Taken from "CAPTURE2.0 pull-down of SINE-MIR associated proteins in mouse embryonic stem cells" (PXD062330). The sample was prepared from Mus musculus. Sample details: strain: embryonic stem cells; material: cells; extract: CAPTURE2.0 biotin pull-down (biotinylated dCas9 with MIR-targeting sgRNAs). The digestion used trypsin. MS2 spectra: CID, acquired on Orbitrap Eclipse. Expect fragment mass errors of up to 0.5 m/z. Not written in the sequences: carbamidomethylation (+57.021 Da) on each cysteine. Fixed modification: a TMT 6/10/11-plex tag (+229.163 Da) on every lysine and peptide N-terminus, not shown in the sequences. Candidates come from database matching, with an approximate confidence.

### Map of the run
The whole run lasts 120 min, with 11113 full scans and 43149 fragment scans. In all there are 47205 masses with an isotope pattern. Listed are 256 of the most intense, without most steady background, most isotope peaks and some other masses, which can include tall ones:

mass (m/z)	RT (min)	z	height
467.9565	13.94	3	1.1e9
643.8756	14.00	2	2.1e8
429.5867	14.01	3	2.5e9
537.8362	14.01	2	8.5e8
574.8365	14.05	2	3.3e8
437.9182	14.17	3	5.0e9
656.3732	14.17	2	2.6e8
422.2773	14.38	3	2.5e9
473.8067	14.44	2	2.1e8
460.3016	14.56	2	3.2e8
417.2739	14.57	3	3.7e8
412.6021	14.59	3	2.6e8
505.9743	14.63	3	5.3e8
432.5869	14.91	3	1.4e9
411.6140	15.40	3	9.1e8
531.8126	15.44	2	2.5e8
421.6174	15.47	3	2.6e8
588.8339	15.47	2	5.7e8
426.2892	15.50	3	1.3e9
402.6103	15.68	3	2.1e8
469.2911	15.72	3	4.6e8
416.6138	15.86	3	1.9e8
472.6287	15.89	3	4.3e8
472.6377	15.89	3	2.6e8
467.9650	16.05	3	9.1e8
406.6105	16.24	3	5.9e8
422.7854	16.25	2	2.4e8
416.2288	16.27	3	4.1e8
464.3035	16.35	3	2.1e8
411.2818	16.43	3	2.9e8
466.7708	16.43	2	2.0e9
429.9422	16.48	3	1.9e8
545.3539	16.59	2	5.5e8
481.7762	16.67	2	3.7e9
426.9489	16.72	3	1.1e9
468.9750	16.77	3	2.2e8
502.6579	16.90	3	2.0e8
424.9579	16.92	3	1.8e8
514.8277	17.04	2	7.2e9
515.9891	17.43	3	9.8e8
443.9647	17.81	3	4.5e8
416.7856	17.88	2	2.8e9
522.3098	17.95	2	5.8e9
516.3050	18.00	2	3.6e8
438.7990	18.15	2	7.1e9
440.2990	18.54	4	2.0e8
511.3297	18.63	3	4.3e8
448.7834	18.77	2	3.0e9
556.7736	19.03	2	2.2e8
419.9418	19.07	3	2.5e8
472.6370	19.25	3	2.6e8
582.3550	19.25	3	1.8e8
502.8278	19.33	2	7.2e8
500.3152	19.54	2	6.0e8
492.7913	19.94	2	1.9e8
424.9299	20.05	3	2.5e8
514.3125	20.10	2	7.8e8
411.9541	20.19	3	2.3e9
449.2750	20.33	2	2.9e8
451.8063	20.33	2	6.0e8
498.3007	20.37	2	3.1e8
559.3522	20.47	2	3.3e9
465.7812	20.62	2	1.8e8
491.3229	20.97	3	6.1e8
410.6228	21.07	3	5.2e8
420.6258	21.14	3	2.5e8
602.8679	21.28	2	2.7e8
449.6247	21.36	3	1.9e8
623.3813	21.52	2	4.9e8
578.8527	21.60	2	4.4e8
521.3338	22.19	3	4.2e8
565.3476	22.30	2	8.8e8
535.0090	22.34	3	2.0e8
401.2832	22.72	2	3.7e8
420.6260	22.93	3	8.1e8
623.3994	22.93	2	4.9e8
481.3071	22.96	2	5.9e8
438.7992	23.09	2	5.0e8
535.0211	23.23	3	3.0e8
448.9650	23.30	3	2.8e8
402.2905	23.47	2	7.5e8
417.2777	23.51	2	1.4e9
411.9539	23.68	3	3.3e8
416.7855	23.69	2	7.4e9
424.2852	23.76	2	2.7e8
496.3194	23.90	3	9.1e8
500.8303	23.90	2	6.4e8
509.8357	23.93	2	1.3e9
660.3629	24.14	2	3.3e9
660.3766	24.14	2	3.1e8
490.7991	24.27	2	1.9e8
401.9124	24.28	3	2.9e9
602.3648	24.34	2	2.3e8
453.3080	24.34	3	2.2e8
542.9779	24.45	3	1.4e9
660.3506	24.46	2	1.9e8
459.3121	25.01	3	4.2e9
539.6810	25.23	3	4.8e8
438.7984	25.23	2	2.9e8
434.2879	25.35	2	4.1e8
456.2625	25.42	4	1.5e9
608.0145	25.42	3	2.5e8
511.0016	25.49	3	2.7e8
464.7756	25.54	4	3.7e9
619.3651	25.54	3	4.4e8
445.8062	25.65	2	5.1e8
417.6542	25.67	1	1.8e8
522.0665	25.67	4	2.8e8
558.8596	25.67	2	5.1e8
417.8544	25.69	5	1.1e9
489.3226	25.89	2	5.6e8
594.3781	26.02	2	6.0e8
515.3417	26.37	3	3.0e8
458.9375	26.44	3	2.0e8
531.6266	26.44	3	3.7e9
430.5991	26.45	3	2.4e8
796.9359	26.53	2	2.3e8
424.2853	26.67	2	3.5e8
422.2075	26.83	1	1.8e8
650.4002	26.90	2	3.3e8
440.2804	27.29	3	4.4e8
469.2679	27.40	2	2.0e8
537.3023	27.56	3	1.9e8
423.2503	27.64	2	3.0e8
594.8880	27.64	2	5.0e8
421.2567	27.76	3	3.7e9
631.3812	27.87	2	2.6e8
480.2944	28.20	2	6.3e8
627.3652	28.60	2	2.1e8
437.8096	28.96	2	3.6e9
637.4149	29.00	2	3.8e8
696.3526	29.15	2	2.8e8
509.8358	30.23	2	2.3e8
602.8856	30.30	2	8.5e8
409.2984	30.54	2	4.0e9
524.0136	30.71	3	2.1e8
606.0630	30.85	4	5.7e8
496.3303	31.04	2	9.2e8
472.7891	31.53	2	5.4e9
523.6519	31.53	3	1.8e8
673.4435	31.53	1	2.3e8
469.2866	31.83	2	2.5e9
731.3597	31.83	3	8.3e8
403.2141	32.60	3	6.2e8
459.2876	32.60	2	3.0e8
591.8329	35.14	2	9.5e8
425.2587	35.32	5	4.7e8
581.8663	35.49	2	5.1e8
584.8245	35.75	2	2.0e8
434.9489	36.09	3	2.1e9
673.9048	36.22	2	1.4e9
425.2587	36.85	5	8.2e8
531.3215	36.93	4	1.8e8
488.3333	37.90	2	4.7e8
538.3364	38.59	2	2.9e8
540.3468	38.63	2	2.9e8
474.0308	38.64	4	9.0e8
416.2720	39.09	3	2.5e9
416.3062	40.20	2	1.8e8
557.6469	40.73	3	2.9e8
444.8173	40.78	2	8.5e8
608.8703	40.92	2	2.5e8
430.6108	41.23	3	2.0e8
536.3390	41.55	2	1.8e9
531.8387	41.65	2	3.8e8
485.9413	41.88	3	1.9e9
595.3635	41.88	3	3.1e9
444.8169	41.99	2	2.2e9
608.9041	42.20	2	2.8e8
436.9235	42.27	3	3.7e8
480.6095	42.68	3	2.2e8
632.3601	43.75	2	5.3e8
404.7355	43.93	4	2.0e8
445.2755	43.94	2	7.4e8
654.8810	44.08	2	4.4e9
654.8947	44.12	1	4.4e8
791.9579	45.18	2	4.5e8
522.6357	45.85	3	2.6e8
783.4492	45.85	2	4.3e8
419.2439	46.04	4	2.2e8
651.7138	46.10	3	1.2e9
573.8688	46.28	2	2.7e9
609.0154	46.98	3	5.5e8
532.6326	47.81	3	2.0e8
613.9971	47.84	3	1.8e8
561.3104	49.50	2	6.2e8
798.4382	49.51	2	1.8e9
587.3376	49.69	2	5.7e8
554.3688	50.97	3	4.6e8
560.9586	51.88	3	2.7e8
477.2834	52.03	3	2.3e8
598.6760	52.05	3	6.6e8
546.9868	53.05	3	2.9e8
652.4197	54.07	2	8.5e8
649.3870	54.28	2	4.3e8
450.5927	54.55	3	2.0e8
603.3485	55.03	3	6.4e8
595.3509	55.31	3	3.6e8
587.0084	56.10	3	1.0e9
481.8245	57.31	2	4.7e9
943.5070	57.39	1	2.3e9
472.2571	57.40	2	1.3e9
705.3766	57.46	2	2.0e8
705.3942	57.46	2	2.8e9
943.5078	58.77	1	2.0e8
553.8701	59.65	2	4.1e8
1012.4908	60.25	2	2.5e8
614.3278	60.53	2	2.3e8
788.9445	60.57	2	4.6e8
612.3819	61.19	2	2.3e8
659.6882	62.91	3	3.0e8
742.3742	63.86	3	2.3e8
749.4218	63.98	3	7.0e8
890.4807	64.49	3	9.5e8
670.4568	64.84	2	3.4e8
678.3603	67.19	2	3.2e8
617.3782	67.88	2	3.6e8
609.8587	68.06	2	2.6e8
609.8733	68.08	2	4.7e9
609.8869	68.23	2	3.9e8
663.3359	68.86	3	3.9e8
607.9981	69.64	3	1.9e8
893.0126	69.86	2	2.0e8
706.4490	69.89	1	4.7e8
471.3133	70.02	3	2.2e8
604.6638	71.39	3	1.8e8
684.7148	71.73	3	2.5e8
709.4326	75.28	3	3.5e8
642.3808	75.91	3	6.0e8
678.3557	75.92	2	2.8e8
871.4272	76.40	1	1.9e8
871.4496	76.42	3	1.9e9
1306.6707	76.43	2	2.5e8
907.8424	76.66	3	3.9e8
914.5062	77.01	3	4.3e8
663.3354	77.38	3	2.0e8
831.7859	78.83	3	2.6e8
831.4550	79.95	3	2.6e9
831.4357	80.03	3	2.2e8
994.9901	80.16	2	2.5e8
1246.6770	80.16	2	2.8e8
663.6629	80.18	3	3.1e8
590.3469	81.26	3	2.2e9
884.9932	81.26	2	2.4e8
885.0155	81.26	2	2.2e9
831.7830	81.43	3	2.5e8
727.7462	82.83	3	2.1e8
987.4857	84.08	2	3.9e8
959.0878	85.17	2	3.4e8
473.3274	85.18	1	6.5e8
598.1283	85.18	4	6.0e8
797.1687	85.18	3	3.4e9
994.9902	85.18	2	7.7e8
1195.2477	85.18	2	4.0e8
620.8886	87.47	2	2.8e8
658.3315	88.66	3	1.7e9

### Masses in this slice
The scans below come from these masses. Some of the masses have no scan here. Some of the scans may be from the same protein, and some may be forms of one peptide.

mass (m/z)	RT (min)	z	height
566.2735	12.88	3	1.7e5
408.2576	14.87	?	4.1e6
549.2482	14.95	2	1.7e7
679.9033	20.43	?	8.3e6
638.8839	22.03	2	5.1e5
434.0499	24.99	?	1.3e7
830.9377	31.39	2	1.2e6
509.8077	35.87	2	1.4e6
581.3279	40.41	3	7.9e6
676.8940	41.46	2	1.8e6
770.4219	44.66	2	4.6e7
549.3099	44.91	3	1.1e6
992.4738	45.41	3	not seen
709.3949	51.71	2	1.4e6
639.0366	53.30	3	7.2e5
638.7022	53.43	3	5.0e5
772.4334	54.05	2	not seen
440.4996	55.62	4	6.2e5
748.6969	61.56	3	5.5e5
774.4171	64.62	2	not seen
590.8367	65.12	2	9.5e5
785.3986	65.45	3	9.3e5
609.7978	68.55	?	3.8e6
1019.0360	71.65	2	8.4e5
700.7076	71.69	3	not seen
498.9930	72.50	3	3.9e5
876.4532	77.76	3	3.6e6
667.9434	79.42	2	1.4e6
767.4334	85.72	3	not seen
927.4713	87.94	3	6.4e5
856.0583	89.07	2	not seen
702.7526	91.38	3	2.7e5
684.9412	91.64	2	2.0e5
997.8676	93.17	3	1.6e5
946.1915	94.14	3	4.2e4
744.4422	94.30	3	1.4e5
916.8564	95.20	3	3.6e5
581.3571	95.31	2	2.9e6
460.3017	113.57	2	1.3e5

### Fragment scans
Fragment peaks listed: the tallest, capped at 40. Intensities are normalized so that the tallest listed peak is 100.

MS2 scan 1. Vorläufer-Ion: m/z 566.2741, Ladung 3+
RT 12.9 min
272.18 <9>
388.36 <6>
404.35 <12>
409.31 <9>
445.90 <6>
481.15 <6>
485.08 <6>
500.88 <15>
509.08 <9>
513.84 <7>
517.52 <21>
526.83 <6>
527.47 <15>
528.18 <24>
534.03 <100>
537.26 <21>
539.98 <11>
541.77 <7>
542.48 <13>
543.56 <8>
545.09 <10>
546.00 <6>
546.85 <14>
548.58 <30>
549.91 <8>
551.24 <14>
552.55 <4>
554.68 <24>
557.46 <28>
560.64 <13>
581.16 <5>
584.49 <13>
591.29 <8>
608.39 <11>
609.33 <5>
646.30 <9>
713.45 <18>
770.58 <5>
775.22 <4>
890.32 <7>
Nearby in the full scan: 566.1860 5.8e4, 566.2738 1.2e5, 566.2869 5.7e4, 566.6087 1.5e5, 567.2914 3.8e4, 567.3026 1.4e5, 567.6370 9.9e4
What each peak is:
ion	m/z
y4+	537.26
b11++	713.45
prec-H2O+++	560.64
y7++	404.35
y5+	608.39
b4+ or y11-H2O++	646.30
y3+	409.31
y2+	272.18
b6+	890.32
b7++	481.15
b2+	388.36
b6++	445.90
y5+ isotope	609.33
Possible identities:
1) ASEEEDAQAQHPR, probability 99%
Source protein: Ankyrin repeat domain-containing protein 11 (Ankrd11, E9Q4F7)

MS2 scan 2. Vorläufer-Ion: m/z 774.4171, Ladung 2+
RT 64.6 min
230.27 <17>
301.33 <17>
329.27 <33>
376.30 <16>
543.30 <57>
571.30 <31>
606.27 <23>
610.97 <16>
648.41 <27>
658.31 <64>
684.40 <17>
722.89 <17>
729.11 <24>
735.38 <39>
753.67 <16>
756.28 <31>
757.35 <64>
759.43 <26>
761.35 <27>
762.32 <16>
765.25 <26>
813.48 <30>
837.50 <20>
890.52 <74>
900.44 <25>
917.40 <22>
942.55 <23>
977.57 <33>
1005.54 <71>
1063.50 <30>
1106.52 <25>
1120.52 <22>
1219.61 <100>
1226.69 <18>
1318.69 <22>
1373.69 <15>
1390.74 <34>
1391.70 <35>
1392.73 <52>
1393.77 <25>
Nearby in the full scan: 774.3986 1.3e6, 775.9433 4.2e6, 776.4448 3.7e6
What each peak is:
ion	m/z
y10+	1219.61
a3+	543.30
y6+	735.38
y8+	977.57
b1+	329.27
b3+	571.30
b5+	813.48
prec-H2O++	765.25
y9+	1106.52
y5+	606.27
b6+	942.55
a1+	301.33
b4+	684.40
b10+	1373.69
Possible identities:
1) VLELEECLGTR, probability 99%
Source protein: Kinesin-like protein KIFC1 (Kifc1, Q9QWT9)

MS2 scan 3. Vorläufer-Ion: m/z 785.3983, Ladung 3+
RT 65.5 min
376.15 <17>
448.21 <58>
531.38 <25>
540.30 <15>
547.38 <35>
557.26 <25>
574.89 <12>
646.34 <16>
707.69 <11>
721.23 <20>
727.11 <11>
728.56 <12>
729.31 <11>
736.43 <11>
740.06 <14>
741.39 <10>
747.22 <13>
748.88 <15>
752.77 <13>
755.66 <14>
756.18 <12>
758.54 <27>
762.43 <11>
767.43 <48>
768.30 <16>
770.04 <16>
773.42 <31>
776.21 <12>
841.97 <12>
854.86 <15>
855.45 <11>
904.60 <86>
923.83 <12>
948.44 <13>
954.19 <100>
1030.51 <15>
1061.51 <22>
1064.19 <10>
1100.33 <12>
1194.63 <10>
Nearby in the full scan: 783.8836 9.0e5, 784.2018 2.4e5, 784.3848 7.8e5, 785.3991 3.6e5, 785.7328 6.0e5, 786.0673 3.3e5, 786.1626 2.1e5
What each peak is:
ion	m/z
b16++	954.19
b15++	904.60
y3+	448.21
y4+	547.38
b8++	531.38
b8+	1061.51
y5+	646.34
b14++	854.86
b7+	948.44
b9++	574.89
Possible identities:
1) FQATEAALSSSQEEVVCLR, probability 90%
Source protein: Kinesin-like protein KIFC1 (Kifc1, Q9QWT9)

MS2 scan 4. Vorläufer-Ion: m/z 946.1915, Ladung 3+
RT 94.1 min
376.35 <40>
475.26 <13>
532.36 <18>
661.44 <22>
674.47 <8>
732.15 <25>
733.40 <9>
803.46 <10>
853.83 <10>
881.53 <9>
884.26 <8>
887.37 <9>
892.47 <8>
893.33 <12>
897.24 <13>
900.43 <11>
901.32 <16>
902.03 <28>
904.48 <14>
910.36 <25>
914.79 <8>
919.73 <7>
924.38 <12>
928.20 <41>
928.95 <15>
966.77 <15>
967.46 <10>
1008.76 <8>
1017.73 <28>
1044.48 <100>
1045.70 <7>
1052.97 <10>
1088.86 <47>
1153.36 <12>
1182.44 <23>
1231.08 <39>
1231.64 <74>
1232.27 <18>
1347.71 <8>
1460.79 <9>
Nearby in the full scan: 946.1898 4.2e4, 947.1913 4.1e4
What each peak is:
ion	m/z
b18-H2O++	1044.48
b22++	1231.64
b19++	1088.86
y1+	376.35
y8+ or b17++	1017.73
b15++	910.36
y4+	661.44
y3+	532.36
y7+	904.48
y2+	475.26
b20++	1153.36
b18++	1052.97
b16++	967.46
y6+	803.46
b12+	1460.79
b11+	1347.71
b11++	674.47
b17-H2O++	1008.76
Possible identities:
1) VLSSMSSELLALETELTAAEGVK, probability 99%
Source protein: Protein Spindly (Spdl1, Q923A2)

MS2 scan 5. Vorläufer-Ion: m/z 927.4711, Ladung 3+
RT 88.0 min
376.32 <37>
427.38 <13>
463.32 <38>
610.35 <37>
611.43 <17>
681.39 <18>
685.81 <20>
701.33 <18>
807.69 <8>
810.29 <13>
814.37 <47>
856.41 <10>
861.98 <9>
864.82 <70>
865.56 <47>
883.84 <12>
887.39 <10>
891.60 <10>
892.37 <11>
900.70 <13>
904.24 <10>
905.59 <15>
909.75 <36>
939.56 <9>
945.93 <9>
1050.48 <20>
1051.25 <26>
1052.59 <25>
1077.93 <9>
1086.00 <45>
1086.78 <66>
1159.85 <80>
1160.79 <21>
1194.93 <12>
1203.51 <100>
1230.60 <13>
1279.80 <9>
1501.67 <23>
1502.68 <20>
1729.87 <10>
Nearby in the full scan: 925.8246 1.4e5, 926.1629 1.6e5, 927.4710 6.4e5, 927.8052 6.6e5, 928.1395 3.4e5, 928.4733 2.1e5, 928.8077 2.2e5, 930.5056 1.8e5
What each peak is:
ion	m/z
b20++	1203.51
b19++	1159.85
b14++	864.82
b18++	1086.00
y2+	463.32
y1+	376.32
y3+	610.35
y7+	1052.59
b12+	1501.67
b17++	1050.48
b12+ isotope	1502.68
b11-H2O++	685.81
y4+	681.39
y3+ isotope	611.43
b9+	1230.60
b14-H2O++ or b14-NH3++	856.41
y9+	1279.80
y6+	939.56
Possible identities:
1) SYYEANDSASAINIIEEAFSK, probability 99%
Source protein: General transcription factor IIIC, polypeptide 3 (Gtf3c3, Q3TMP1)

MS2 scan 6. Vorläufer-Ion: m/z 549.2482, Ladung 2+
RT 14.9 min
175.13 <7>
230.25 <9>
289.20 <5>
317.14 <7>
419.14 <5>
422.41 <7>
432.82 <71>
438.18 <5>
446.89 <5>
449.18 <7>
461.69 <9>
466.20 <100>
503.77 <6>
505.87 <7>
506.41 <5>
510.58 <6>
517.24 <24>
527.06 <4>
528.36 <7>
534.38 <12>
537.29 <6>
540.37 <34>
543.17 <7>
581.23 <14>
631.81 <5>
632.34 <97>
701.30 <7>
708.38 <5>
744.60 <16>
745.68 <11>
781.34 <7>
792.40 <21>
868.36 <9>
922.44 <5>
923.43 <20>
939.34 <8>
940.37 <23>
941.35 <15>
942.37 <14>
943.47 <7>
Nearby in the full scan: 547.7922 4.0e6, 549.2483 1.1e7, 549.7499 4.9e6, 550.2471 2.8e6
What each peak is: nothing assigned
Possible identities: unassigned

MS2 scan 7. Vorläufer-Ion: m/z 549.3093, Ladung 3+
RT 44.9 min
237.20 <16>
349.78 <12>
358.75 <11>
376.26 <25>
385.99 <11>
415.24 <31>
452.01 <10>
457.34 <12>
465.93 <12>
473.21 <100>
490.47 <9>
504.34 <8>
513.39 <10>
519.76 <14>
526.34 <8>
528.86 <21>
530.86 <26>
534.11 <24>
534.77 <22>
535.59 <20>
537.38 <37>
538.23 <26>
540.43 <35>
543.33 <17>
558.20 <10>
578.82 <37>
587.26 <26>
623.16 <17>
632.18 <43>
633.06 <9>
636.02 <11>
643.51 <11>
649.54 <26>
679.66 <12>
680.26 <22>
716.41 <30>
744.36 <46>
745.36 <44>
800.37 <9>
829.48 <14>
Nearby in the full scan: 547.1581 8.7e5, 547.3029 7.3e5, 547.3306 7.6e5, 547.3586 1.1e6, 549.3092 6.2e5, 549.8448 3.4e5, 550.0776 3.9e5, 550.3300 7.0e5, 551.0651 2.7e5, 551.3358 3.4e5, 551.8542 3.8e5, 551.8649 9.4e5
What each peak is:
ion	m/z
y2+ or b7++	473.21
b6++	415.24
b5+	716.41
y3+ or b9++	587.26
y1+	376.26
prec-H2O+++	543.33
y2++	237.20
b6+	829.48
b5-H2O++	349.78
y6++	465.93
b5++	358.75
b10++	636.02
y5-NH3+	800.37
Possible identities:
1) SLQSALDDNPK, probability 99%
Source protein: Serine/threonine-protein kinase VRK3 (Vrk3, Q8K3G5)

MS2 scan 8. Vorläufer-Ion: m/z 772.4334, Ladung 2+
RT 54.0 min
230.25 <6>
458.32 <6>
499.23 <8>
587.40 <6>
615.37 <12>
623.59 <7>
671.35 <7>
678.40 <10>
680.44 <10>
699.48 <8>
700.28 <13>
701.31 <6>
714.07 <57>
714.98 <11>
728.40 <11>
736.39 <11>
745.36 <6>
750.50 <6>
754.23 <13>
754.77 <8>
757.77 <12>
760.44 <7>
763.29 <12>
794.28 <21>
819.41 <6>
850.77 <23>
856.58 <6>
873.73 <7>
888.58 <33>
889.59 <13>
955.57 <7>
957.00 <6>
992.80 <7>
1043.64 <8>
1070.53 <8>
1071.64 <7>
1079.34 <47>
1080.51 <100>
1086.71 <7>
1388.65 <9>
What each peak is:
ion	m/z
prec-H2O++	763.29
y7-NH3+	728.40
b8+	1086.71
b4+	671.35
y4+	458.32
y7+	745.36
y8-NH3+	856.58
y5+	587.40
Possible identities:
1) QALEQSAEGLIR, probability 90%
Source protein: Lysine-rich nucleolar protein 1 (Knop1, Q9Z2Q2)

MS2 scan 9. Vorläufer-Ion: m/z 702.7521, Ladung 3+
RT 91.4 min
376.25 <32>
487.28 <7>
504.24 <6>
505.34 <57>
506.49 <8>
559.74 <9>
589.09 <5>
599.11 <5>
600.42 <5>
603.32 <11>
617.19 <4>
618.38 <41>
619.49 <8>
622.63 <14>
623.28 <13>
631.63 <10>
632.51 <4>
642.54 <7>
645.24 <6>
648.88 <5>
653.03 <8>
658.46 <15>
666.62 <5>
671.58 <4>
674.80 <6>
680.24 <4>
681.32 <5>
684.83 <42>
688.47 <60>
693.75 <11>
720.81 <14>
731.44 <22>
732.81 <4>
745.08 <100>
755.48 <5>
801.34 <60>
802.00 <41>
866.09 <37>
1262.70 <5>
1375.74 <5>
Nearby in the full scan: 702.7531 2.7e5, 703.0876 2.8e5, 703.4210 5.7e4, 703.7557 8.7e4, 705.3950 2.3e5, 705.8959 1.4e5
What each peak is:
ion	m/z
b12++	745.08
b11++	688.47
b13++	801.34
y2+	505.34
y3+	618.38
b14++	866.09
y1+	376.25
y4+	731.44
b10-H2O++	622.63
b9++	603.32
b10++	631.63
y2+ isotope	506.49
y3+ isotope	619.49
y2-H2O+	487.28
b4+	642.54
y3-H2O+	600.42
b5+	755.48
b11+	1375.74
b10+	1262.70
y11++	732.81
Possible identities:
1) ALEVITDFSGIILEK, probability 99%
Source protein: General transcription factor IIIC, polypeptide 3 (Gtf3c3, Q3TMP1)

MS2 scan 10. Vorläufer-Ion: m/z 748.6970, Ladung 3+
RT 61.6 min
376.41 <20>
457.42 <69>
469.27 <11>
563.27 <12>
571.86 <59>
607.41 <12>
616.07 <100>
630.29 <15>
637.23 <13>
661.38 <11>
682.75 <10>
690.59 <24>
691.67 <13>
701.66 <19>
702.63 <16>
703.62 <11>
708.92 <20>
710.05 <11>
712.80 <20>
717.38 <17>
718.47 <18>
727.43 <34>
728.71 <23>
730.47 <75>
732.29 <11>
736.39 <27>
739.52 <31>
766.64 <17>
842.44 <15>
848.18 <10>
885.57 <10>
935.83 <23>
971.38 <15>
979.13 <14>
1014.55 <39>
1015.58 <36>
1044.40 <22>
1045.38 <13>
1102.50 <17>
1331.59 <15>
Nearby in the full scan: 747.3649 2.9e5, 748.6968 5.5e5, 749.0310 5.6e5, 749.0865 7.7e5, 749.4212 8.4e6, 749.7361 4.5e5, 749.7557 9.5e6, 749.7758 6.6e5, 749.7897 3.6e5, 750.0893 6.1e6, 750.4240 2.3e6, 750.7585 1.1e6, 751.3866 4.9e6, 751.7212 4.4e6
What each peak is:
ion	m/z
b6++	457.42
b8++	571.86
y5+	727.43
b10++	701.66
y8+	1102.50
y10+	1331.59
y7+	971.38
y6+	842.44
b14++	979.13
b9++	637.23
b8-NH3++ or b8-H2O++	563.27
a6+	885.57
Possible identities:
1) RGEIIDNDMEDEFYLR, probability 90%
Source protein: Beta-catenin-like protein 1 (Ctnnbl1, Q9CWL8)

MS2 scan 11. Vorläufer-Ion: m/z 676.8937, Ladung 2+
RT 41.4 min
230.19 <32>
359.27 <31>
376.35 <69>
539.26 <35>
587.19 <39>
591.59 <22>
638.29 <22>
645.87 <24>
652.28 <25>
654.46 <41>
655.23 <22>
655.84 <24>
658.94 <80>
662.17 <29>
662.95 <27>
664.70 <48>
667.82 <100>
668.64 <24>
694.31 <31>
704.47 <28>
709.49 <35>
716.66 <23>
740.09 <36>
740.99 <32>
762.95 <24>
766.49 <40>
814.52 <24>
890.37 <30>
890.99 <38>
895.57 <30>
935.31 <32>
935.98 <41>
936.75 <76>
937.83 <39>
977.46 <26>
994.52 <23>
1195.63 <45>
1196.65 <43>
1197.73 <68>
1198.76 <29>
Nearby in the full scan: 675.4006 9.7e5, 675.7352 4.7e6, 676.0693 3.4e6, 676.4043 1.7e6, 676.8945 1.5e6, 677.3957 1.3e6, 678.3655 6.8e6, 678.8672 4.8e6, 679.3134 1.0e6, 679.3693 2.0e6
What each peak is:
ion	m/z
prec-H2O++	667.82
y1+	376.35
y4+	766.49
y2+	539.26
b1+	359.27
y5+	895.57
b6+	977.46
y3+	652.28
b5+	814.52
y6+	994.52
Possible identities:
1) EVENLYK, probability 99%
Source protein: Histone PARylation factor 1 (Hpf1, Q8CFE2)

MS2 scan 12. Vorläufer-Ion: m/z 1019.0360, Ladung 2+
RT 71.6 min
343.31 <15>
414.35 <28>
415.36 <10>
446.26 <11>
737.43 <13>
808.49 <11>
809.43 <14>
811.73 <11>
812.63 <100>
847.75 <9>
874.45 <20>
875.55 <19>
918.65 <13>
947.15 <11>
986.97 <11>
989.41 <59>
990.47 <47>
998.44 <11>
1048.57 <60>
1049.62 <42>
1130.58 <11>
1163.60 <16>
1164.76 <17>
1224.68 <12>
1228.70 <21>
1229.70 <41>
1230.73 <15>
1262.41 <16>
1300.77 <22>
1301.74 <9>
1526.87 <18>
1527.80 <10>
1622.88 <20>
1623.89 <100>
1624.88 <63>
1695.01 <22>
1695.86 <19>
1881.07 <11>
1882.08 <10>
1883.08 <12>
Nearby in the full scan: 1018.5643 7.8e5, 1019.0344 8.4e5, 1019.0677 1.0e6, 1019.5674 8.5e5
What each peak is:
ion	m/z
y6+	1048.57
b7+	989.41
b7+ isotope	990.47
y6+ isotope	1049.62
b6+	874.45
y7+	1163.60
b2+	446.26
Possible identities:
1) TDISLDDPNFWQK, probability 90%
Source protein: Chromodomain-helicase-DNA-binding protein 8 (Chd8, Q09XV5) (or a close relative)

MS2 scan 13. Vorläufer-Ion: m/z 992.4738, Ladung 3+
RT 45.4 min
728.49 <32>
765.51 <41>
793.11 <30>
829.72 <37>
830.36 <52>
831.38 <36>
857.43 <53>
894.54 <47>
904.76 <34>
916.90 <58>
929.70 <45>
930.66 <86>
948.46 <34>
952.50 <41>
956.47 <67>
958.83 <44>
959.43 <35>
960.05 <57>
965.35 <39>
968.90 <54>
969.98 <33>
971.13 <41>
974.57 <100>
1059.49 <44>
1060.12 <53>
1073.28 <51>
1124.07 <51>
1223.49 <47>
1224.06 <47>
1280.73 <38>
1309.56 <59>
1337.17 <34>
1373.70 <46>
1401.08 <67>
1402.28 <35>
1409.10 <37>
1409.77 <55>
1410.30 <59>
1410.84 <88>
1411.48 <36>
What each peak is:
ion	m/z
b13++	930.66
b21++	1401.08
y21++	1309.56
y7+	857.43
b5+ or y13++	830.36
y17++	1073.28
b16++	1124.07
b18++	1223.49
y14++	894.54
y11+	1373.70
y15++	958.83
b15++	1059.49
y12++	765.51
y6+	728.49
Possible identities:
1) QSQQEVEEEEREEEEEAQIIQR at M+1, probability 95%
Source protein: Something about silencing protein 10 (Utp3, Q9JI13)

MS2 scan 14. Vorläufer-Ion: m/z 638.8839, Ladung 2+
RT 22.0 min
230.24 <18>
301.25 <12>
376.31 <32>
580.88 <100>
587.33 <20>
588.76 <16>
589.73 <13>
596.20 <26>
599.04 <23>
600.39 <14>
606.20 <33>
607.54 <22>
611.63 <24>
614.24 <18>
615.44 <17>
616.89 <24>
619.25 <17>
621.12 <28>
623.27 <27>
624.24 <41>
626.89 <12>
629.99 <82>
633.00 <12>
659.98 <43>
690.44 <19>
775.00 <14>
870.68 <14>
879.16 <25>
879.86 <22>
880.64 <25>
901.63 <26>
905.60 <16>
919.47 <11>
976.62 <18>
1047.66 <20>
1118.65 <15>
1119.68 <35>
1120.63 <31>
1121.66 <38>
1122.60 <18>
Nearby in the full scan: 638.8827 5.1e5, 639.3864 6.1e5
What each peak is:
ion	m/z
prec-H2O++	629.99
y1+	376.31
b8+	901.63
b4+	587.33
y5+	690.44
y8+	976.62
y7+	905.60
b1+	301.25
Possible identities:
1) AASQGSGLK, probability 99%
Source protein: Lysine-rich nucleolar protein 1 (Knop1, Q9Z2Q2)

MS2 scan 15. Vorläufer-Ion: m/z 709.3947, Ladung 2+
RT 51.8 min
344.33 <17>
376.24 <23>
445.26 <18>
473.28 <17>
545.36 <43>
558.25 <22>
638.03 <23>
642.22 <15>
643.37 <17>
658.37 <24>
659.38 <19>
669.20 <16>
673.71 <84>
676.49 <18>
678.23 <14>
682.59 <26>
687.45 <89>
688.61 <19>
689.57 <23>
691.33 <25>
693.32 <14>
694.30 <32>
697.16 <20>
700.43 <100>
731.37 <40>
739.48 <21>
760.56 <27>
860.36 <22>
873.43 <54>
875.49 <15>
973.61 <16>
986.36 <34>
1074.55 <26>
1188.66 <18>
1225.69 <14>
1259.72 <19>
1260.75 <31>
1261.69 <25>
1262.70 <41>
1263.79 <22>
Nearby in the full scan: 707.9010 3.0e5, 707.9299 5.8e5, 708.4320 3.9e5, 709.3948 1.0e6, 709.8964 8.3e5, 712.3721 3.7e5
What each peak is:
ion	m/z
prec-H2O++	700.43
b4+	687.45
b6+	873.43
y5+	545.36
y7+	731.37
b7+	986.36
y10+	1074.55
b3+	558.25
y8+	860.36
b4+ isotope	688.61
b2+	445.26
b1+	344.33
b4-H2O+	669.20
y9+	973.61
b10-H2O+	1225.69
Possible identities:
1) NTLEGELASVR, probability 99%
Source protein: Kinesin-like protein KIFC1 (Kifc1, Q9QWT9)

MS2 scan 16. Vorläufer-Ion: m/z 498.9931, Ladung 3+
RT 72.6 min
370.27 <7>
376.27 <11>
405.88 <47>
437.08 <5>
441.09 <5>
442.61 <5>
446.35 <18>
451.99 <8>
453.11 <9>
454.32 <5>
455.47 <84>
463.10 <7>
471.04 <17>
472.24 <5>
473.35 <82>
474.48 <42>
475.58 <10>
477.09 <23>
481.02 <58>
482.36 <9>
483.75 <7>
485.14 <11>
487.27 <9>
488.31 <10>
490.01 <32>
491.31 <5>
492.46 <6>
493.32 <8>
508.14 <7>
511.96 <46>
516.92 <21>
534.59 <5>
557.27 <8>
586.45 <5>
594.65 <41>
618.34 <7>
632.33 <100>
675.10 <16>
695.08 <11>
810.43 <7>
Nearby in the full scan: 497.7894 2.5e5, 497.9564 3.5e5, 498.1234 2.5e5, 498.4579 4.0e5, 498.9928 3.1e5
What each peak is:
ion	m/z
b7++	455.47
y2+	473.35
b6++	405.88
b8++	511.96
b7-H2O++	446.35
y1+	376.27
b6+	810.43
y3+	586.45
Possible identities:
1) DPALLAVIPK, probability 90%
Source protein: Exportin-5 (Xpo5, Q924C1)

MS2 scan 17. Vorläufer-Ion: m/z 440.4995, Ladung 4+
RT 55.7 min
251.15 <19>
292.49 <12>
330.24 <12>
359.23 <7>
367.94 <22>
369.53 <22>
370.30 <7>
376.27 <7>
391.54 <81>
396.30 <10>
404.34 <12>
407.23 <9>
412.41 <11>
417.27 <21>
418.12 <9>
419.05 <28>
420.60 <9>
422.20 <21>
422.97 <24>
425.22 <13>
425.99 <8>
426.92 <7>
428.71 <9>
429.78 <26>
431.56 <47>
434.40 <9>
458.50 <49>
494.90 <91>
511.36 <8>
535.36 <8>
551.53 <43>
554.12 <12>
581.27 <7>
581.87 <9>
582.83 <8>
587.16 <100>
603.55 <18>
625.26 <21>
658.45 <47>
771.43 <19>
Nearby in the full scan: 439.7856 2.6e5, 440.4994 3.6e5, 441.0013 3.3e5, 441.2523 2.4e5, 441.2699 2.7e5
What each peak is:
ion	m/z
y10++ or b3+	587.16
y8++	494.90
y10+++	391.54
b2+	458.50
b4+	658.45
y9++	551.53
y5+	625.26
y3+	417.27
b5+	771.43
b9++	603.55
y4+	554.12
b7++	511.36
b1+	359.23
Possible identities:
1) EVEALLHLAHQNR, probability 99%
Source protein: Kinesin-like protein KIFC1 (Kifc1, Q9QWT9)

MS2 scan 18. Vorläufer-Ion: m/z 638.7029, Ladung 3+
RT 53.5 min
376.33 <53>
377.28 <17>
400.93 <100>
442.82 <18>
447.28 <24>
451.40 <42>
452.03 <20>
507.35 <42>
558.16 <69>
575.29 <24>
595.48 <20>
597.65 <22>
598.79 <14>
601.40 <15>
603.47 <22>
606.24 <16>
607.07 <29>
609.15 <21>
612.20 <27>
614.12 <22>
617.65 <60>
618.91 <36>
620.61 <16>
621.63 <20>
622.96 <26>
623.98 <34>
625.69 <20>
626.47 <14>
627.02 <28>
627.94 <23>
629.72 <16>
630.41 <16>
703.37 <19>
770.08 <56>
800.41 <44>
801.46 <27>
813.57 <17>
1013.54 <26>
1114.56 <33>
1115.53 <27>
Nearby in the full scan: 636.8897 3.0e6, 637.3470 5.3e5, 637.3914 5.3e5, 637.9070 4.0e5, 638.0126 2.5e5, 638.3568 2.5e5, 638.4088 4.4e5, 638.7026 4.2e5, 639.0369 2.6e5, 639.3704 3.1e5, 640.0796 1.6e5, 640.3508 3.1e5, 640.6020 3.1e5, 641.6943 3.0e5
What each peak is:
ion	m/z
y5++	400.93
b8++	558.16
b12++	770.08
y1+	376.33
y5+	800.41
b7++	507.35
y6++	451.40
b8+	1114.56
b8+ isotope	1115.53
y5+ isotope	801.46
b7+	1013.54
y2+	447.28
y3+	575.29
y4+	703.37
y1+ isotope	377.28
b9++	606.24
Possible identities:
1) AVEIEIETPQQAK, probability 99%
Source protein: DNA repair protein complementing XP-C cells homolog (Xpc, P51612)

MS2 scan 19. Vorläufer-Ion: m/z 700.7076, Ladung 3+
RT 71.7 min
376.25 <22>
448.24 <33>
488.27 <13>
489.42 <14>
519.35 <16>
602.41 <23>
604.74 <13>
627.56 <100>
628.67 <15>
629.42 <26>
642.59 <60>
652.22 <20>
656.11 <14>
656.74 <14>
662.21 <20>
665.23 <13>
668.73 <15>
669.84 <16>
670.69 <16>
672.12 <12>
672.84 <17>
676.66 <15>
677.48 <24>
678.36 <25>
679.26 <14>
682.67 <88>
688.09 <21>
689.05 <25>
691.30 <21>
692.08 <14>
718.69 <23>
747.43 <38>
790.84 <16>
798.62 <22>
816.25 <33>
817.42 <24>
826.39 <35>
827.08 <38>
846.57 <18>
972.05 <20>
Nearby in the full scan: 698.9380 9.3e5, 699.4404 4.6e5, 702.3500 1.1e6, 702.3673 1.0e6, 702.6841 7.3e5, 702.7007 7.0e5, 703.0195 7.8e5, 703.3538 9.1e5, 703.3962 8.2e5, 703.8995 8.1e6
What each peak is:
ion	m/z
b10++	627.56
y12++	642.59
y7+	747.43
b14++	826.39
b6+	816.25
y4+	448.24
y13++	678.36
y8+	846.57
b13++	790.84
y5+	519.35
Possible identities:
1) GLQCGAPLNLVDLAGSER at M+1, probability 85%
Source protein: Kinesin-like protein KIFC1 (Kifc1, Q9QWT9)

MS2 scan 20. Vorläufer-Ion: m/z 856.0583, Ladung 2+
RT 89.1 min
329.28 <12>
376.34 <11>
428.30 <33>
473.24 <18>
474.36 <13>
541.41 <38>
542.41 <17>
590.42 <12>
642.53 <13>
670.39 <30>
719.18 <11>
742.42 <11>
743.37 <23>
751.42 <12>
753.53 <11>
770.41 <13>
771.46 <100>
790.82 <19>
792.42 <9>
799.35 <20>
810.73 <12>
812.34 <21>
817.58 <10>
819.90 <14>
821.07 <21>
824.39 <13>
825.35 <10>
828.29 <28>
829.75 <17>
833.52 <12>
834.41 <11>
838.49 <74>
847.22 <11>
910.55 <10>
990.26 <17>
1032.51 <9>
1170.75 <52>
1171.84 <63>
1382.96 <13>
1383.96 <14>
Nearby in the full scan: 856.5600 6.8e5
What each peak is:
ion	m/z
y8+	1170.75
b3+	541.41
b2+	428.30
b3+ isotope	542.41
y9++	642.53
y10+	1382.96
b5+	751.42
b1+	329.28
y3+	590.42
y1+	376.34
prec-H2O++	847.22
Possible identities:
1) VVIPLLQELTK, probability 99%
Source protein: WD repeat-containing protein 43 (Wdr43, Q6ZQL4)

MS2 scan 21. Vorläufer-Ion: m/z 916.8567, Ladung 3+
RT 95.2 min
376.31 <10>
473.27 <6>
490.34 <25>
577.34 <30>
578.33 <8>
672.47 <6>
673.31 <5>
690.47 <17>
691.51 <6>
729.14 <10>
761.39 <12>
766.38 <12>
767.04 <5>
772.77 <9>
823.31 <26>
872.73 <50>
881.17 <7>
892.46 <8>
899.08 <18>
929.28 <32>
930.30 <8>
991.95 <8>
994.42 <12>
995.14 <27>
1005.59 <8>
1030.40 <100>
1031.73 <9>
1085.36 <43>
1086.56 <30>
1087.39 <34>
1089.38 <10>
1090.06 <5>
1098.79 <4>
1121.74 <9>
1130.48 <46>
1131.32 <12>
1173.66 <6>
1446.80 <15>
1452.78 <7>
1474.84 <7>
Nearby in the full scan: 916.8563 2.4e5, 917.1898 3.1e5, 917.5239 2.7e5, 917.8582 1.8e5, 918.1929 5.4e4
What each peak is:
ion	m/z
b18++	1030.40
b15++	872.73
b20++	1130.48
b16++	929.28
y3+	577.34
b14++	823.31
y2+	490.34
y4+	690.47
a12+	1446.80
b13++	766.38
y5+	761.39
b17++	994.42
b12-H2O++	729.14
y1+	376.31
y6+	892.46
y3+ isotope	578.33
y7+	1005.59
b12+	1474.84
y4+ isotope	691.51
b9+	1173.66
y2-NH3+	473.27
Possible identities:
1) ETQAINSSLSTLGLVIMALSNK, probability 90%
Source protein: Kinesin-like protein KIFC1 (Kifc1, Q9QWT9)

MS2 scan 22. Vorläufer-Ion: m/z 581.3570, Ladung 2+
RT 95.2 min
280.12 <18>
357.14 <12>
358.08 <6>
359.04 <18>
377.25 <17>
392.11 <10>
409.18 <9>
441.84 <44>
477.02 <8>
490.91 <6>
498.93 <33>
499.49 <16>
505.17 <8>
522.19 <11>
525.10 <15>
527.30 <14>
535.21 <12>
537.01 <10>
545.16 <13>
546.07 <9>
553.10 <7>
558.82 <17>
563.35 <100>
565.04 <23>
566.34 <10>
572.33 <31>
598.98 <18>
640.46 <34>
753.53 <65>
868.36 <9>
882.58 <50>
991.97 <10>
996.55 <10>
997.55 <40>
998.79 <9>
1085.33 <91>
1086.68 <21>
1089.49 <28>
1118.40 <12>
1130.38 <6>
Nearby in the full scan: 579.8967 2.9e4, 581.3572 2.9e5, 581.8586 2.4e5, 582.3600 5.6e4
What each peak is:
ion	m/z
b5+	753.53
b6+	882.58
b4+	640.46
prec-H2O++	572.33
y2+	280.12
a3+	499.49
b3+	527.30
y4+	522.19
y3-NH3+	392.11
b7+	996.55
y3+	409.18
y4-NH3+	505.17
Possible identities:
1) ILALLENF, probability 99%
Source protein: Beta-catenin-like protein 1 (Ctnnbl1, Q9CWL8)

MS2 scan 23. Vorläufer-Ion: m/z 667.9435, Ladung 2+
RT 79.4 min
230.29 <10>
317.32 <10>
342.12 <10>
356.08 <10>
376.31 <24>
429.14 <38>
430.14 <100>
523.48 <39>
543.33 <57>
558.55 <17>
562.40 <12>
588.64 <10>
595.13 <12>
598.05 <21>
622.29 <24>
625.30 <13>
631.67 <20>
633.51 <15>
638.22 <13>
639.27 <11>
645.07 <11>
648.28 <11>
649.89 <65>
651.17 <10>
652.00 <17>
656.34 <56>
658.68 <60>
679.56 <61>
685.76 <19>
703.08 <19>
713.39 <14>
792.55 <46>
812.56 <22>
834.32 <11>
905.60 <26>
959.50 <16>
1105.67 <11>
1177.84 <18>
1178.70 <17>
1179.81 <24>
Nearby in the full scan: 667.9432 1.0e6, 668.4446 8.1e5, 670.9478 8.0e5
What each peak is:
ion	m/z
b2+	430.14
y4+	679.56
prec-H2O++	658.68
b3+	543.33
b4+	656.34
y5+	792.55
y2+	523.48
y6+	905.60
y1+	376.31
y3+	622.29
b6+	812.56
b7+	959.50
b5+	713.39
b1+	317.32
Possible identities:
1) SLLIGVFK, probability 99%
Source protein: Chromodomain-helicase-DNA-binding protein 8 (Chd8, Q09XV5) (or a close relative)

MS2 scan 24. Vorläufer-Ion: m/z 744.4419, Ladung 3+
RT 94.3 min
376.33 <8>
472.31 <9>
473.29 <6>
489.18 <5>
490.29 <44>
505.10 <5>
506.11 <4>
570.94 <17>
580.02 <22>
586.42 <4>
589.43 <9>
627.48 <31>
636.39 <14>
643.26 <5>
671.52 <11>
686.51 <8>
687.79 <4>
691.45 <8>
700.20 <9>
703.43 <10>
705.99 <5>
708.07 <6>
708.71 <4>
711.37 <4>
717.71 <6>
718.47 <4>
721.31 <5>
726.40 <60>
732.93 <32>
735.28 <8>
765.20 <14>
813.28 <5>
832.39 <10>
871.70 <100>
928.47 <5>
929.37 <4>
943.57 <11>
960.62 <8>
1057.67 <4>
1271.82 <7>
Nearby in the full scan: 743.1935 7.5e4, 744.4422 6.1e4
What each peak is:
ion	m/z
b13++	871.70
y2+	490.29
b9-H2O++	627.48
b8++	580.02
b8-H2O++	570.94
b11++	765.20
b6+ or y6-NH3+	943.57
y4+	703.43
y5+	832.39
b10++	700.20
y2-H2O+ or b6++	472.31
y3+	589.43
b10-H2O++	691.45
y1+	376.33
y6+	960.62
y4-NH3+	686.51
b9+	1271.82
b14++	928.47
b7+	1057.67
Possible identities:
1) ILNFLLNTLQENVNK, probability 99%
Source protein: Exportin-5 (Xpo5, Q924C1)

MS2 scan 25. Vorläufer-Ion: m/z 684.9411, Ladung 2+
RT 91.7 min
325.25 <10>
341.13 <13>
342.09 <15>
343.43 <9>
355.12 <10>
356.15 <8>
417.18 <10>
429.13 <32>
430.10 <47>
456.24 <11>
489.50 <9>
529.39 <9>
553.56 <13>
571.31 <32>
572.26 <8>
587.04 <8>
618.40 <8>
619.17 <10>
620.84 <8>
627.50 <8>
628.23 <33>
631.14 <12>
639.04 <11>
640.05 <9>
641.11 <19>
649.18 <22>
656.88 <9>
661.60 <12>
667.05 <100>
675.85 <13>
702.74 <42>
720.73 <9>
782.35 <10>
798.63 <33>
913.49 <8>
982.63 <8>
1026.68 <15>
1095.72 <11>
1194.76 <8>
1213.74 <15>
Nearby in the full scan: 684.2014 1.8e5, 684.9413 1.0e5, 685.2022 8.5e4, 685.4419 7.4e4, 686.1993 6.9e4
What each peak is:
ion	m/z
y7+	798.63
y5+ or b3+	571.31
y9+	1026.68
b3-H2O+ or y5-H2O+	553.56
prec-H2O++	675.85
b8+	1095.72
b2+	456.24
b1+	343.43
y8+	913.49
b7+	982.63
b9+	1194.76
Possible identities:
1) LLDNLLALVR, probability 99%
Source protein: Exportin-5 (Xpo5, Q924C1)

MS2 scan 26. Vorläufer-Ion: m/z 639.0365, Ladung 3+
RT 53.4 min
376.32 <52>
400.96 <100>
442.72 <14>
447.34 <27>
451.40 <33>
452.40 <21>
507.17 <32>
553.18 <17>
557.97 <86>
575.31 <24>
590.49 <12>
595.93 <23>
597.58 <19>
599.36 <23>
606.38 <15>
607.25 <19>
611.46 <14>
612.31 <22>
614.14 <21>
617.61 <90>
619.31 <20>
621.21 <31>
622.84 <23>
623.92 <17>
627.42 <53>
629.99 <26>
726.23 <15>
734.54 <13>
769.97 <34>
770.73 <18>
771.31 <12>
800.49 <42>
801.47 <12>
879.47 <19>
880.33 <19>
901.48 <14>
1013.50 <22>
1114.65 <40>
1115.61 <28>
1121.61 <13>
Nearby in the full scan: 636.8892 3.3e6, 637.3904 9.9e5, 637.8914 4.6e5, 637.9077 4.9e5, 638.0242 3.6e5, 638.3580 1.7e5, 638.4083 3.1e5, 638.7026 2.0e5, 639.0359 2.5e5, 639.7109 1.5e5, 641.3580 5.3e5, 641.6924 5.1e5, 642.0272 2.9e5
What each peak is:
ion	m/z
y5++	400.96
b8++	557.97
y1+	376.32
y5+	800.49
b8+	1114.65
b12++	769.97
y6++	451.40
b7++	507.17
b8+ isotope	1115.61
y2+	447.34
y3+	575.31
b7+	1013.50
b9-H2O++	597.58
b9++	606.38
y6+	901.48
b11++	734.54
y5+ isotope	801.47
Possible identities:
1) AVEIEIETPQQAK at M+1, probability 99%
Source protein: DNA repair protein complementing XP-C cells homolog (Xpc, P51612)

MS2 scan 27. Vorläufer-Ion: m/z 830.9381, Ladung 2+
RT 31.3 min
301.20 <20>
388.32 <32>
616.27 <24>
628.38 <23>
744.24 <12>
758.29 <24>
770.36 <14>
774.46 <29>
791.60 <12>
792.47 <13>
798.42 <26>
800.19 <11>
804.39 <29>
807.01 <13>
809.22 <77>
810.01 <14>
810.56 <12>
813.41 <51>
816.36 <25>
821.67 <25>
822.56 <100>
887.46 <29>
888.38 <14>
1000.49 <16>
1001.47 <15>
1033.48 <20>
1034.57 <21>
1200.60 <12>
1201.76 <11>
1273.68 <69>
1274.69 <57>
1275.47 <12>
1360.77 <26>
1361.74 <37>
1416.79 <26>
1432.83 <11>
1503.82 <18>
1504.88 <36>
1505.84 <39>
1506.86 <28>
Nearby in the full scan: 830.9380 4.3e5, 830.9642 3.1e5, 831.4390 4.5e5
What each peak is:
ion	m/z
y12+	1273.68
y12+ isotope	1274.69
b2+	388.32
y7+	774.46
b7+	887.46
y13+	1360.77
b6+	758.29
y12-H2O++	628.38
b1+	301.20
b8+	1000.49
b7+ isotope	888.38
b10+	1200.60
Possible identities:
1) ASPGSEELTVTNAR, probability 90%
Source protein: Kinesin-like protein KIFC1 (Kifc1, Q9QWT9)

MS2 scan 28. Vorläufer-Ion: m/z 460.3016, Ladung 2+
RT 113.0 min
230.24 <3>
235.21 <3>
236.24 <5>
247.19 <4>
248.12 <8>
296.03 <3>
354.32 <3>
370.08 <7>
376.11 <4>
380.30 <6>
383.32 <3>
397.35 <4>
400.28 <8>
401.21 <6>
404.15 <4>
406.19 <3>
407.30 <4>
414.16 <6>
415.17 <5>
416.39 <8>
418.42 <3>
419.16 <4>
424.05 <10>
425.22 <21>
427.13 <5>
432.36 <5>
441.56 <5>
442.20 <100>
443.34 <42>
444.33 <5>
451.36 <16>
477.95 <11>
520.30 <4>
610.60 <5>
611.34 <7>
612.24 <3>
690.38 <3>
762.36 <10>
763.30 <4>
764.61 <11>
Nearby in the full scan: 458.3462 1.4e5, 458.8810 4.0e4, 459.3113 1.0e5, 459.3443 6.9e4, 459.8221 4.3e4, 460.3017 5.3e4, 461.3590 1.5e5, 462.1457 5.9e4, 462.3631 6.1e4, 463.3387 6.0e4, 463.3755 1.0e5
What each peak is: nothing assigned
Possible identities: not identified

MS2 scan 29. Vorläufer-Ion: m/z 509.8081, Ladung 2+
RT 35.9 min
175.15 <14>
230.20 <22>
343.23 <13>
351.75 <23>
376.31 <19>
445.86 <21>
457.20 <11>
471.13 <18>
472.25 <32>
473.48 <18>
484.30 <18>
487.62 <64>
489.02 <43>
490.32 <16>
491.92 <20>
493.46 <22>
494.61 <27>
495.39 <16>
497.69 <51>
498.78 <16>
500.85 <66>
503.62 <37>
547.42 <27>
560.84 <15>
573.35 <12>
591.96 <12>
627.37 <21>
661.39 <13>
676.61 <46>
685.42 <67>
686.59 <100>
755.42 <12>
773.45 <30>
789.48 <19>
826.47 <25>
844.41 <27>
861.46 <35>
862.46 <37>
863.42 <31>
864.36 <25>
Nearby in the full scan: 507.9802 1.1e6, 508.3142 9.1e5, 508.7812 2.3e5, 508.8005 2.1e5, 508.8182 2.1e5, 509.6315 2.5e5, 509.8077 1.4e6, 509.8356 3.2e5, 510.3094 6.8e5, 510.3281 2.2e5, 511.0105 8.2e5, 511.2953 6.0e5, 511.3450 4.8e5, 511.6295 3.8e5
What each peak is:
ion	m/z
b4+	686.59
prec-H2O++	500.85
y6+	676.61
b2+	472.25
b5+	773.45
b6+	844.41
y5+	547.42
b6-H2O+	826.47
y1+	175.15
b1+	343.23
b3+	573.35
b5-H2O+	755.42
Possible identities:
1) LETLSAR, probability 99%
Source protein: Kinesin-like protein KIFC1 (Kifc1, Q9QWT9)

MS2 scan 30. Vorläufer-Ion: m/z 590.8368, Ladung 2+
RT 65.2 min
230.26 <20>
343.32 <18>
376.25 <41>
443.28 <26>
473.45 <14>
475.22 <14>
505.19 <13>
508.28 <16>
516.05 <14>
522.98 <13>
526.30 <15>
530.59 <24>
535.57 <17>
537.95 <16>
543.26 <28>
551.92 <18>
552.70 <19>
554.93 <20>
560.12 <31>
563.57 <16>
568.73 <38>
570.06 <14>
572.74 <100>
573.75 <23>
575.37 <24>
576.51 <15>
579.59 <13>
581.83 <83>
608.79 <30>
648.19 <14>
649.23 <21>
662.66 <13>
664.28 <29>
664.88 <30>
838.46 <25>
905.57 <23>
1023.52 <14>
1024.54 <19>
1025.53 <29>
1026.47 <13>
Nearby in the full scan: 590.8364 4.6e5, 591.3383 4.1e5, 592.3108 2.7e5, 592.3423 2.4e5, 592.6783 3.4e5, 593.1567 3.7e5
What each peak is:
ion	m/z
prec-H2O++	581.83
y7+	838.46
b6+	905.57
b1+	343.32
a3+	473.45
Possible identities:
1) IASFWATR, probability 90%
Source protein: Zinc finger and BTB domain containing 10 (Zbtb10, E9Q8X5)

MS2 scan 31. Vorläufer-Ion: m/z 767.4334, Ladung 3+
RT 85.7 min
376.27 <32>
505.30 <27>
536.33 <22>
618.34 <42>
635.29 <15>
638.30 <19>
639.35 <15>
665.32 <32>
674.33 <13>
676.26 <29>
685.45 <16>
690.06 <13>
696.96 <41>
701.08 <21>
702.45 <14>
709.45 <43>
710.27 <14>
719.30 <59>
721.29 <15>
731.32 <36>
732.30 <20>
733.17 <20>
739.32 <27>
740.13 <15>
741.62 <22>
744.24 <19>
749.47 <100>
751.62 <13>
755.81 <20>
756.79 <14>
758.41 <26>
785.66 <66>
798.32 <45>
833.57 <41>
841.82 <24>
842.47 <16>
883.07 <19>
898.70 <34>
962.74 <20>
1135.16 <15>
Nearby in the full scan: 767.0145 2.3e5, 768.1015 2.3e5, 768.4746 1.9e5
What each peak is:
ion	m/z
b12++	785.66
y3+	618.34
y4+	731.32
b14++	898.70
y1+	376.27
y2+	505.30
b13++	841.82
y4+ isotope	732.30
Possible identities:
1) DVLLAAWENEQAIIEK, probability 90%
Source protein: DNA repair protein complementing XP-C cells homolog (Xpc, P51612)

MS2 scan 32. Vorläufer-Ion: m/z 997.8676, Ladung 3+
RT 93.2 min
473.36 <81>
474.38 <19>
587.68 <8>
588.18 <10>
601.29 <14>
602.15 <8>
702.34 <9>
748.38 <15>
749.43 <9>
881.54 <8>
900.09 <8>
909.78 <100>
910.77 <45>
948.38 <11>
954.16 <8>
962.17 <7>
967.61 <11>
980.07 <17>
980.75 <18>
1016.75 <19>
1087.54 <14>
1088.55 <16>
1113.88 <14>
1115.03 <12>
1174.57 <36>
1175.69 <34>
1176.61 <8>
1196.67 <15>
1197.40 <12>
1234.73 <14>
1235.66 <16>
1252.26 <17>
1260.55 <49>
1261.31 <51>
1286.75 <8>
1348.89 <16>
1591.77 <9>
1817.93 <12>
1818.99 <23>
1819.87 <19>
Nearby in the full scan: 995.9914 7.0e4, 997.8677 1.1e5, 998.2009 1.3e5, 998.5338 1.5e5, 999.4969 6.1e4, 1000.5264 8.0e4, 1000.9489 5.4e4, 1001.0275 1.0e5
What each peak is:
ion	m/z
b15++	909.78
y2+	473.36
y22++ or b22++	1260.55
y9+	1174.57
b8+	1016.75
y2+ isotope	474.38
y5+	748.38
b10+	1234.73
b9+	1087.54
y4+	601.29
b19-H2O++	1113.88
b15+	1817.93
y7+	948.38
y9++	588.18
y5+ isotope	749.43
Possible identities:
1) ELAAEMAAAFLNENLPESIFGAPK, probability 90%
Source protein: Splicing factor 3B subunit 3 (Sf3b3, Q921M3)

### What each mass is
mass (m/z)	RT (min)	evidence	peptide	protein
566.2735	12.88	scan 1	ASEEEDAQAQHPR	Ankrd11
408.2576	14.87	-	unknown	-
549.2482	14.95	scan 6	unknown	-
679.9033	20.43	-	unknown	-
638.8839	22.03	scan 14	AASQGSGLK	Knop1
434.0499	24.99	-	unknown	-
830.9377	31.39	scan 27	ASPGSEELTVTNAR	Kifc1
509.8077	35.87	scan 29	LETLSAR	Kifc1
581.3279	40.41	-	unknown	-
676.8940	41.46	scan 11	EVENLYK	Hpf1
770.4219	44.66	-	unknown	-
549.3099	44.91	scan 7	SLQSALDDNPK	Vrk3
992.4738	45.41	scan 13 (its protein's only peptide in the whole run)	QSQQEVEEEEREEEEEAQIIQR at M+1	Utp3 (rests on one peptide)
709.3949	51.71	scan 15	NTLEGELASVR	Kifc1
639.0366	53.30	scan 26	AVEIEIETPQQAK at M+1	Xpc
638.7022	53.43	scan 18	AVEIEIETPQQAK	Xpc
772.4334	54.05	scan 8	QALEQSAEGLIR	Knop1
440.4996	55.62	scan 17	EVEALLHLAHQNR	Kifc1
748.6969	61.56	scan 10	RGEIIDNDMEDEFYLR	Ctnnbl1
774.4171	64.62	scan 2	VLELEECLGTR	Kifc1
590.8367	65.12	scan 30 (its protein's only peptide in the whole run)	IASFWATR	Zbtb10 (rests on one peptide)
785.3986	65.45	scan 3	FQATEAALSSSQEEVVCLR	Kifc1
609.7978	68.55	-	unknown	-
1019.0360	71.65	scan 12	TDISLDDPNFWQK	Chd8 (or a close relative)
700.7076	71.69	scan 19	GLQCGAPLNLVDLAGSER at M+1	Kifc1
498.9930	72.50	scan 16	DPALLAVIPK	Xpo5
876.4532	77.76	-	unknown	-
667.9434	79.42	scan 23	SLLIGVFK	Chd8 (or a close relative)
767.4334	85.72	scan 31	DVLLAAWENEQAIIEK	Xpc
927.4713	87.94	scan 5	SYYEANDSASAINIIEEAFSK	Gtf3c3
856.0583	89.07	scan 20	VVIPLLQELTK	Wdr43
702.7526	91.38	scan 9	ALEVITDFSGIILEK	Gtf3c3
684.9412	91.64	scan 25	LLDNLLALVR	Xpo5
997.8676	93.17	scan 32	ELAAEMAAAFLNENLPESIFGAPK	Sf3b3
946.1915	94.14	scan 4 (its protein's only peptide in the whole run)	VLSSMSSELLALETELTAAEGVK	Spdl1 (rests on one peptide)
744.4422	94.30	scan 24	ILNFLLNTLQENVNK	Xpo5
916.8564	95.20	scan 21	ETQAINSSLSTLGLVIMALSNK	Kifc1
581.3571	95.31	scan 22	ILALLENF	Ctnnbl1
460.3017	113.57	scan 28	unknown	-

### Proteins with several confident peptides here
- Scans 2, 3, 15, 17, 19, 21, 27 and 29: 8 peptides of Kinesin-like protein KIFC1 (Kifc1, Q9QWT9). These scans cover residues 187-197, 207-224, 256-274, 491-504, 513-525, 555-572 and 589-610 of its 674 residues.
- Scans 5 and 9: 2 peptides of General transcription factor IIIC, polypeptide 3 (Gtf3c3, Q3TMP1). These scans cover residues 295-315 and 341-355 of its 882 residues.
- Scans 8 and 14: 2 peptides of Lysine-rich nucleolar protein 1 (Knop1, Q9Z2Q2). These scans cover residues 108-119 and 132-140 of its 478 residues.
- Scans 10 and 22: 2 peptides of Beta-catenin-like protein 1 (Ctnnbl1, Q9CWL8). These scans cover residues 469-484 and 556-563 of its 563 residues.
- Scans 12 and 23: 2 peptides of Chromodomain-helicase-DNA-binding protein 8 (Chd8, Q09XV5). These scans cover residues 1366-1378 and 1634-1641 of its 2582 residues. Each could also come from a close relative.
- Scans 16, 24 and 25: 3 peptides of Exportin-5 (Xpo5, Q924C1). These scans cover residues 189-203, 387-396 and 772-781 of its 1204 residues.
- Scans 18, 26 and 31: 2 peptides of DNA repair protein complementing XP-C cells homolog (Xpc, P51612). These scans cover residues 158-170 and 812-827 of its 930 residues.